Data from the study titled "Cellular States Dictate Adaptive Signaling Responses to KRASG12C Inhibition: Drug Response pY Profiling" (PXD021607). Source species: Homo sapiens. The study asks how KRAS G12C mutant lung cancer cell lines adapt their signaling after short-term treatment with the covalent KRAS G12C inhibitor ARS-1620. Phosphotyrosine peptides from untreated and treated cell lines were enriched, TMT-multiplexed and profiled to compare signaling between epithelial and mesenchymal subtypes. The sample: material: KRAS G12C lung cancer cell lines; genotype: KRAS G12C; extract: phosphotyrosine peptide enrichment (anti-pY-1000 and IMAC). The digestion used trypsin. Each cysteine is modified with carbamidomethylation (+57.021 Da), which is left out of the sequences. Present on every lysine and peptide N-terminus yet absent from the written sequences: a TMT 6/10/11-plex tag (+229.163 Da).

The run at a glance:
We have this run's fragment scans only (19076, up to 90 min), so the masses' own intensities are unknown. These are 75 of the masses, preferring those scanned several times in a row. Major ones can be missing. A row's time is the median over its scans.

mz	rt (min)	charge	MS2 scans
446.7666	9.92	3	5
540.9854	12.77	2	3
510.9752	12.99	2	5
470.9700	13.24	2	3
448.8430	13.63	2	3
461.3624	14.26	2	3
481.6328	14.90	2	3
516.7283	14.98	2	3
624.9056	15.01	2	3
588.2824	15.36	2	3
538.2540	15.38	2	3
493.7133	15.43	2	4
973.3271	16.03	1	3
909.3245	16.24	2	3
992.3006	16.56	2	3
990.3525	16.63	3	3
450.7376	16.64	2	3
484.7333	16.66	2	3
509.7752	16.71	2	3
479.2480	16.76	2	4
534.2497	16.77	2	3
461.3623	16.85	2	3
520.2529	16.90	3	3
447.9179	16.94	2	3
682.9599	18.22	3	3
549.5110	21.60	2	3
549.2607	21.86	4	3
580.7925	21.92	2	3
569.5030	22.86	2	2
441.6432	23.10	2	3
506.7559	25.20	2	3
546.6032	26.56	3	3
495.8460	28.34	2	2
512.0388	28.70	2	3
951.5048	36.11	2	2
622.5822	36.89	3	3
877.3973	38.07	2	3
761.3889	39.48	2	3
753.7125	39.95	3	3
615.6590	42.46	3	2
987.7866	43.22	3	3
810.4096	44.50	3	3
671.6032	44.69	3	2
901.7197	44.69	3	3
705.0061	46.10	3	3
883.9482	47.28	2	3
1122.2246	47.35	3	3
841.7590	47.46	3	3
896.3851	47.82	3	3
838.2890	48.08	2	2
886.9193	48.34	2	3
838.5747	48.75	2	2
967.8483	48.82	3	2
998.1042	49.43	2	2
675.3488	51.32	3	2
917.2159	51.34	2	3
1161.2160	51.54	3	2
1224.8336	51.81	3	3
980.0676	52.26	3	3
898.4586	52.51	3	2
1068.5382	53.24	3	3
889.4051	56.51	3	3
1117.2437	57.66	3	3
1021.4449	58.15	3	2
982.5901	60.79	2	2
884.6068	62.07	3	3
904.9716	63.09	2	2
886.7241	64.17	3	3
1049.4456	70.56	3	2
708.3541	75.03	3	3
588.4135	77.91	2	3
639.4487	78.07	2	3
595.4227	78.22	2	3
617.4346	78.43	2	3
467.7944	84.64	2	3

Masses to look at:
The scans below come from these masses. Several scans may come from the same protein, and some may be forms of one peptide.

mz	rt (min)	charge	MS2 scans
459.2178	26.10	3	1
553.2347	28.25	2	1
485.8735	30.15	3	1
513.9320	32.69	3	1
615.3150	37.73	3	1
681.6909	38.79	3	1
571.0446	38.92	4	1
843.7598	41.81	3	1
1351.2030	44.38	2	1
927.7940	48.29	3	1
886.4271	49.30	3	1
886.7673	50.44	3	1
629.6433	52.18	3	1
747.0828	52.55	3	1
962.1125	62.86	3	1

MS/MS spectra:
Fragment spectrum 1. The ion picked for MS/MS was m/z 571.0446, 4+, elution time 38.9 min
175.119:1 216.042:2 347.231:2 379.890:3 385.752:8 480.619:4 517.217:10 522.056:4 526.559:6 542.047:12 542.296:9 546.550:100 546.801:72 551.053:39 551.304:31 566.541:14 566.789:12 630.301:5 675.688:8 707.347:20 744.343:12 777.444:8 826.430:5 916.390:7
What each peak is:
- y1, 175.119
- imm(Y(ph)), 216.042
- b5+++, 379.890
- b3-H3PO4++, 385.752
- y3, 517.217
- p-H3PO4++++, 546.550
- p-H3PO4++++ iso1, 546.801
- p-H2O++++, 566.541
- p-NH3++++, 566.789
- y4, 630.301
- y11++, 707.347
- y5, 744.343
- b10-H3PO4++, 777.444
- b10++, 826.430
- y7, 916.390
Likeliest peptide: KNS[+79.9663]LRVEGDNIY[+79.9663]VR (99%)
Protein: Band 4.1-like protein 2 (EPB41L2, O43491)

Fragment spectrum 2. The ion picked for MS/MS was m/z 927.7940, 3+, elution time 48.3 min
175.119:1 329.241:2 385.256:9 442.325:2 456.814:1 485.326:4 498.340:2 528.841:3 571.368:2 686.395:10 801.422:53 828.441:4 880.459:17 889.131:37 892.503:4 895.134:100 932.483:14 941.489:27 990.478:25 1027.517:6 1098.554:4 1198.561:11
What each peak is:
- y1, 175.119
- b1, 329.241
- y3, 385.256
- b2, 442.325
- y6++, 456.814
- y7++, 485.326
- y4, 498.340
- y8++, 528.841
- b3, 571.368
- b4, 686.395
- b5, 801.422
- y13-H3PO4++, 828.441
- b6-H2O, 880.459
- y15-H3PO4++, 941.489
- y15++, 990.478
- b7, 1027.517
- b8, 1098.554
- b17++, 1198.561
Likeliest peptide: VLEDDPEATY[+79.9663]TT[+79.9663]SGGKIPIR as its M+1 isotope (30%) / VLEDDPEATY[+79.9663]T[+79.9663]TSGGKIPIR as its M+1 isotope (25%) / VLEDDPEAT[+79.9663]Y[+79.9663]TTSGGKIPIR as its M+1 isotope (25%) / anything else (20%)
Protein: Ephrin type-A receptor 2 (EPHA2, P29317), if the peptide is right

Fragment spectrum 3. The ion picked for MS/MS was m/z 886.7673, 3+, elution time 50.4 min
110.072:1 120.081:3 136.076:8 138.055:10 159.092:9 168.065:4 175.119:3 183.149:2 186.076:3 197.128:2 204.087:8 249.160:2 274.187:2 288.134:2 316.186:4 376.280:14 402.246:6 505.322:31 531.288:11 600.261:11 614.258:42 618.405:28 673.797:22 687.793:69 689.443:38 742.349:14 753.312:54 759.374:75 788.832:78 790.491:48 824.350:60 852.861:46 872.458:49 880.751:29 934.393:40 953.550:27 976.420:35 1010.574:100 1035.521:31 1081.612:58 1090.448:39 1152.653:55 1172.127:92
What each peak is:
- imm(H), 110.072
- imm(F), 120.081
- imm(Y), 136.076
- y1, 376.280
- y2, 505.322
- b7++, 614.258
- y3, 618.405
- b8++, 687.793
- y4, 689.443
- b9++, 753.312
- b10++, 788.832
- y5, 790.491
- b11++, 824.350
- b12++, 852.861
- p-NH3+++, 880.751
- b13++, 934.393
- y6, 953.550
- y7, 1010.574
- y8, 1081.612
- b6, 1090.448
- y9, 1152.653
Likeliest peptide: MQQY[+79.9663]TEHFMAAGYTAIEK as its M+1 isotope (90%)
Protein: Ephrin type-A receptor 2 (EPHA2, P29317)

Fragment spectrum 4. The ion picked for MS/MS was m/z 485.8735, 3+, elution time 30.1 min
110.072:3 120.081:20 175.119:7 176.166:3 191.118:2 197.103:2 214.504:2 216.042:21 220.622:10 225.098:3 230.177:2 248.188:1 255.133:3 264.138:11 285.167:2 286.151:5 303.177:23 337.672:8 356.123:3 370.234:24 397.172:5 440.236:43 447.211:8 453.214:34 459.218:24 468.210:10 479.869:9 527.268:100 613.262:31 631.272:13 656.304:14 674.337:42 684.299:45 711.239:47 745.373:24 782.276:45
What each peak is:
- imm(H), 110.072
- imm(F), 120.081
- y1, 175.119
- int(SH-CO), 197.103
- imm(Y(ph)), 216.042
- y3++, 220.622
- int(SH), 225.098
- y4-H2O++, 255.133
- y4++, 264.138
- y2-H2O, 285.167
- y2-NH3, 286.151
- y2, 303.177
- y5++, 337.672
- b1, 397.172
- y3, 440.236
- p-H3PO4+++, 453.214
- b2, 468.210
- p-H2O+++, 479.869
- y4, 527.268
- b3-H3PO4, 613.262
- y5, 674.337
- b4-H3PO4, 684.299
- b3, 711.239
- y6, 745.373
- b4, 782.276
Likeliest peptide: S[+79.9663]AY[+79.9663]AFSHQR (99%)
Protein: Phospholipid-transporting ATPase IC (ATP8B1, O43520)

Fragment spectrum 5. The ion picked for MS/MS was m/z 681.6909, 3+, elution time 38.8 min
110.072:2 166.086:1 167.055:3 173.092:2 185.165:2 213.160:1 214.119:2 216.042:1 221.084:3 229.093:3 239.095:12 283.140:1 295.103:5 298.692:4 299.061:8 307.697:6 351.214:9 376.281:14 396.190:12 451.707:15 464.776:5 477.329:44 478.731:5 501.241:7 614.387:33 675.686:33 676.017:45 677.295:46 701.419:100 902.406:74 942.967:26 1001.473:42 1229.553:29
What each peak is:
- imm(H), 110.072
- int(VN), 214.119
- imm(Y(ph)), 216.042
- int(NN), 229.093
- int(GPQ), 283.140
- y3-H2O++, 298.692
- y3++, 307.697
- y4++, 351.214
- y1, 376.281
- y6++, 464.776
- y2, 477.329
- y3, 614.387
- p-H2O+++, 675.686
- p-NH3+++, 676.017
- b3, 677.295
- y4, 701.419
- b5, 902.406
- b6, 1001.473
- b8, 1229.553
Likeliest peptide: FY[+79.9663]GPQVNNISHTK (99%)
Protein: Actin nucleation-promoting factor WASL (WASL, O00401)

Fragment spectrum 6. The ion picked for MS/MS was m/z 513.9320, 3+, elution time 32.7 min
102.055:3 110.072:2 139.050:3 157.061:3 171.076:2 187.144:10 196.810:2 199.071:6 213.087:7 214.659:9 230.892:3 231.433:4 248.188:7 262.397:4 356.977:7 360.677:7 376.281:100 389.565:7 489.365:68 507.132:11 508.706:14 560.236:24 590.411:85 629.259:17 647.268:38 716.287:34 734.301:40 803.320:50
What each peak is:
- imm(E), 102.055
- y1, 376.281
- y2, 489.365
- b2, 560.236
- y3, 590.411
- b3-H2O, 629.259
- b3, 647.268
- b4-H2O, 716.287
- b4, 734.301
- b5-H2O, 803.320
Likeliest peptide: SY[+79.9663]SSSETLK (98%)
Protein: Teneurin-2 (TENM2, Q9NT68) (or a close relative)

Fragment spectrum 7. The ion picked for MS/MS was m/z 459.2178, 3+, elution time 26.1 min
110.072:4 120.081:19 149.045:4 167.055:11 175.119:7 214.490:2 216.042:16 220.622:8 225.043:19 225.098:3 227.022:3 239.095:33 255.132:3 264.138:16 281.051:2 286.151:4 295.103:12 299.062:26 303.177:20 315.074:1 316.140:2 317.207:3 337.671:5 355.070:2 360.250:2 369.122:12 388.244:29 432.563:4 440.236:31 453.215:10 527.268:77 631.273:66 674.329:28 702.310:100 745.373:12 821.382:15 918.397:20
Relative to scan 4, the neutral mass is about 79.97 Da lighter. The peaks in common include that scan's y1, y2, y3, y3++, y4, y4++, y5++ and y6. Moved by the same mass: that scan's b3 to 631.273, b4 to 702.310.
What each peak is:
- imm(H), 110.072
- imm(F), 120.081
- y1, 175.119
- imm(Y(ph)), 216.042
- y3++, 220.622
- int(SH), 225.098
- y4-H2O++, 255.132
- y4++, 264.138
- y2-NH3, 286.151
- y2, 303.177
- int(AY[+79.9663]), 315.074
- y5++, 337.671
- y3, 440.236
- p-H2O+++, 453.215
- y4, 527.268
- b3, 631.273
- b4, 702.310
- y6, 745.373
- b6-H2O, 918.397
Likeliest peptide: SAY[+79.9663]AFSHQR (99%)
Protein: Phospholipid-transporting ATPase IC (ATP8B1, O43520)

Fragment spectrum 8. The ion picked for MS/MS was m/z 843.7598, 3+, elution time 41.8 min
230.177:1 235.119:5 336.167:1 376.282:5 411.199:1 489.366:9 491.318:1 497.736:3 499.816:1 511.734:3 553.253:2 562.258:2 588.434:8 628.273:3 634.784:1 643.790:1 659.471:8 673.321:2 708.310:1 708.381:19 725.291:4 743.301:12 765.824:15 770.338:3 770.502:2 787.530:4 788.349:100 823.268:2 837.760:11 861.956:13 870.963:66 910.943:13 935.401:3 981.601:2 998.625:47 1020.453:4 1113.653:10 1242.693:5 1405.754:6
What each peak is:
- int(PH), 235.119
- int(PHT), 336.167
- y1, 376.282
- int(PNQA), 411.199
- y2, 489.366
- y7++, 499.816
- b6++, 511.734
- b7-H2O++, 553.253
- b7++, 562.258
- y3, 588.434
- int(PHTYE), 628.273
- b8-H2O++, 634.784
- b8++, 643.790
- y4, 659.471
- b3, 673.321
- b9++, 708.310
- int(PHTYED), 743.301
- b10++, 765.824
- b4-H2O, 770.338
- y5-NH3, 770.502
- y5, 787.530
- b4, 788.349
- p-NH3+++, 837.760
- y13-H2O++, 861.956
- y13++, 870.963
- b13++, 935.401
- y7-NH3, 981.601
- y7, 998.625
- b15++, 1020.453
- y8, 1113.653
- y9, 1242.693
- y10, 1405.754
Likeliest peptide: TY[+79.9663]VDPHTYEDPNQAVLK as its M+1 isotope (99%)
Protein: Ephrin type-A receptor 2 (EPHA2, P29317)

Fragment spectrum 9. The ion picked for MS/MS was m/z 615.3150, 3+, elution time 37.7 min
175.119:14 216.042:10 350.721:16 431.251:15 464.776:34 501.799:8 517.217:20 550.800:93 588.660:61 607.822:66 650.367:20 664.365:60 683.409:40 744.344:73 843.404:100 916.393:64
Relative to scan 1, the neutral mass is about 437.23 Da lighter. Recurring here: that scan's y1, y3, y5 and y7. Moved by the same mass, divided by the ion's charge: scan 1's b10++ to 607.822 (b9++ here).
What each peak is:
- y1, 175.119
- imm(Y(ph)), 216.042
- b4++, 350.721
- b2, 431.251
- b6++, 464.776
- y3, 517.217
- b8++, 550.800
- b9++, 607.822
- b10++, 664.365
- b4-NH3, 683.409
- y5, 744.344
- y7, 916.393
Likeliest peptide: NSLRVEGDNIY[+79.9663]VR (99%)
Protein: Band 4.1-like protein 2 (EPB41L2, O43491)

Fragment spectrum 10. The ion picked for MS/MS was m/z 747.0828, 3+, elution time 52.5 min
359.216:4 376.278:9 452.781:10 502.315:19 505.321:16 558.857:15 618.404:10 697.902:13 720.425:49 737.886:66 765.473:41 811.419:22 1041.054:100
What each peak is:
- b1, 359.216
- y1, 376.278
- b4++, 452.781
- b5++, 502.315
- y2, 505.321
- b6++, 558.857
- y3, 618.404
- b8++, 737.886
- y4, 765.473
- b9++, 811.419
Likeliest peptide: ETSKVIY[+79.9663]DFIEK (99%)
Protein: Actin nucleation-promoting factor WASL (WASL, O00401)

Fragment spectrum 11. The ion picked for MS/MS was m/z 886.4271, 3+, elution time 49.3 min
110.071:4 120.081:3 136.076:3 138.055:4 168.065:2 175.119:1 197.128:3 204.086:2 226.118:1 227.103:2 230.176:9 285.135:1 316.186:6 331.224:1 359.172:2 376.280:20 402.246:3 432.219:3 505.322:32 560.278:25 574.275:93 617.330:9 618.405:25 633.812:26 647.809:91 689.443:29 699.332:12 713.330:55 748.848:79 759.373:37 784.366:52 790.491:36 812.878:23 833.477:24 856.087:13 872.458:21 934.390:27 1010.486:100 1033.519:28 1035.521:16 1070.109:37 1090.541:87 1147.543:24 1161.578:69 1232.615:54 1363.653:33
What each peak is:
- imm(H), 110.071
- imm(F), 120.081
- imm(Y), 136.076
- int(HF), 285.135
- y1, 376.280
- y2, 505.322
- b7++, 574.275
- b3, 617.330
- y3, 618.405
- b8++, 647.809
- y4, 689.443
- b9++, 713.330
- b10++, 748.848
- b11++, 784.366
- y5, 790.491
- b12++, 812.878
- b13++, 934.390
- b6, 1010.486
- y6, 1033.519
- y7, 1090.541
- b7, 1147.543
- y8, 1161.578
- y9, 1232.615
- y10, 1363.653
Likeliest peptide: MQQYTEHFMAAGY[+79.9663]TAIEK (99%)
Protein: Ephrin type-A receptor 2 (EPHA2, P29317)

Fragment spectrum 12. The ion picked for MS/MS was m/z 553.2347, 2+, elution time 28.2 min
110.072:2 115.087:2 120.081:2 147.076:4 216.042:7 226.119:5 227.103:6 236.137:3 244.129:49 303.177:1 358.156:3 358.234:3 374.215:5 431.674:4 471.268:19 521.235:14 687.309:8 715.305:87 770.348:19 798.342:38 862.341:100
What each peak is:
- y1, 147.076
- imm(Y(ph)), 216.042
- y2-H2O, 226.119
- y2-NH3, 227.103
- y2, 244.129
- b1, 358.234
- p-CH4SO++, 521.235
- a4, 687.309
- b4, 715.305
- b5-CH4SO, 798.342
- b5, 862.341
Likeliest peptide: QGGY[+79.9663]M[+15.9949]PQ (99%)
Protein: Interleukin-6 receptor subunit beta (IL6ST, P40189)

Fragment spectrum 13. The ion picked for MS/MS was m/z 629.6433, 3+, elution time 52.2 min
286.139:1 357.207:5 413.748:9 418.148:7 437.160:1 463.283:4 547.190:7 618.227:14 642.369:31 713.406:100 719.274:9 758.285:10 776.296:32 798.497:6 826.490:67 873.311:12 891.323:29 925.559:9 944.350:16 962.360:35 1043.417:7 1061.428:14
What each peak is:
- int(VAD), 286.139
- y2, 418.148
- y7-H2O++, 437.160
- y3, 547.190
- y4, 618.227
- b4, 642.369
- b5, 713.406
- y5, 719.274
- y6-H2O, 758.285
- y6, 776.296
- a6, 798.497
- b6, 826.490
- y7-H2O, 873.311
- y7, 891.323
- b7, 925.559
- y8-H2O, 944.350
- y8, 962.360
- y9-H2O, 1043.417
- y9, 1061.428
Likeliest peptide: SPLDAIVADGTAEY[+79.9663]R (99%)
Protein: Phospholipid-transporting ATPase IC (ATP8B1, O43520)

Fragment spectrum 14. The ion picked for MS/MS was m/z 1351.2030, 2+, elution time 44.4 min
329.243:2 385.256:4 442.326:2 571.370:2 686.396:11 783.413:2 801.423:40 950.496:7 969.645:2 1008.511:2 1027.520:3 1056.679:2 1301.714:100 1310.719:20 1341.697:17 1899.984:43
What each peak is:
- b1, 329.243
- y3, 385.256
- b2, 442.326
- b3, 571.370
- b4, 686.396
- b5-H2O, 783.413
- b5, 801.423
- y15++, 950.496
- y7, 969.645
- b7, 1027.520
- y8, 1056.679
- p-H3PO4++, 1301.714
- p-H2O++, 1341.697
- y15, 1899.984
Likeliest peptide: VLEDDPEATY[+79.9663]TTSGGKIPIR as its M+1 isotope (75%) / VLEDDPEAT[+79.9663]YTTSGGKIPIR as its M+1 isotope (5%) / anything else (20%)
Protein: Ephrin type-A receptor 2 (EPHA2, P29317), if the peptide is right

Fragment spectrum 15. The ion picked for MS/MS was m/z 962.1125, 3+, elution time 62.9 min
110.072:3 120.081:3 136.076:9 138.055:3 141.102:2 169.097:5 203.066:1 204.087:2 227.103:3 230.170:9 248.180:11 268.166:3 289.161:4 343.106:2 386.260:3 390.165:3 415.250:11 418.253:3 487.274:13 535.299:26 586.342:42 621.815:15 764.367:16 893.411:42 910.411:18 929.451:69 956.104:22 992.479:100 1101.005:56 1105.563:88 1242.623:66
What each peak is:
- imm(H), 110.072
- imm(F), 120.081
- imm(Y), 136.076
- int(PE), 227.103
- whole tag, 230.170
- y3, 289.161
- int(VY[+79.9663]), 343.106
- int(PEY), 390.165
- b2, 418.253
- b3-H3PO4, 487.274
- y5, 535.299
- b4-H3PO4, 586.342
- y11++, 621.815
- y7, 764.367
- y8, 893.411
- b6, 910.411
- p-H3PO4+++, 929.451
- p-H2O+++, 956.104
- y9, 992.479
- y18++, 1101.005
- y10, 1105.563
- y11, 1242.623
Likeliest peptide: TSS[+79.9663]VPEYVY[+79.9663]NLHLVENDFVGGR (40%) / TSS[+79.9663]VPEY[+79.9663]VYNLHLVENDFVGGR (40%) / T[+79.9663]SSVPEYVY[+79.9663]NLHLVENDFVGGR (5%) / anything else (15%)
Protein: Plakophilin-2 (PKP2, Q99959)

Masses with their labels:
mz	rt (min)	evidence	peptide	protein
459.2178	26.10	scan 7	SAY[+79.9663]AFSHQR	ATP8B1
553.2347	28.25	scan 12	QGGY[+79.9663]M[+15.9949]PQ	IL6ST
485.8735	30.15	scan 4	S[+79.9663]AY[+79.9663]AFSHQR	ATP8B1
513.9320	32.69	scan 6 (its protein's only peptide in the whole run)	SY[+79.9663]SSSETLK	TENM2 (or a close relative) (rests on one peptide)
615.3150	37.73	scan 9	NSLRVEGDNIY[+79.9663]VR	EPB41L2
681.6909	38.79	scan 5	FY[+79.9663]GPQVNNISHTK	WASL
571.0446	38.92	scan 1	KNS[+79.9663]LRVEGDNIY[+79.9663]VR	EPB41L2
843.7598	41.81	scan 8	TY[+79.9663]VDPHTYEDPNQAVLK as its M+1 isotope	EPHA2
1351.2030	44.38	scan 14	VLEDDPEATY[+79.9663]TTSGGKIPIR as its M+1 isotope (uncertain)	EPHA2, if the peptide is right
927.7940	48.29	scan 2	VLEDDPEATY[+79.9663]TT[+79.9663]SGGKIPIR as its M+1 isotope (only a guess)	EPHA2, if the peptide is right
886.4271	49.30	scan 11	MQQYTEHFMAAGY[+79.9663]TAIEK	EPHA2
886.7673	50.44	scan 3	MQQY[+79.9663]TEHFMAAGYTAIEK as its M+1 isotope	EPHA2
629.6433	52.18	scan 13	SPLDAIVADGTAEY[+79.9663]R	ATP8B1
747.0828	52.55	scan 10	ETSKVIY[+79.9663]DFIEK	WASL
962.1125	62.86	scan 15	TSS[+79.9663]VPEYVY[+79.9663]NLHLVENDFVGGR (site uncertain)	PKP2

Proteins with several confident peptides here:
- Scans 1 and 9: 2 peptides of Band 4.1-like protein 2 (EPB41L2, O43491). These scans cover residues 612-625 of its 1005 residues.
- Scans 3, 8 and 11: 2 peptides of Ephrin type-A receptor 2 (EPHA2, P29317). These scans cover residues 587-603 and 918-935 of its 976 residues. Scans 2 and 14 may belong here too.
- Scans 4, 7 and 13: 2 peptides of Phospholipid-transporting ATPase IC (ATP8B1, O43520). These scans cover residues 1207-1215 and 1232-1246 of its 1251 residues.
- Scans 5 and 10: 2 peptides of Actin nucleation-promoting factor WASL (WASL, O00401). These scans cover residues 174-186 and 250-261 of its 505 residues.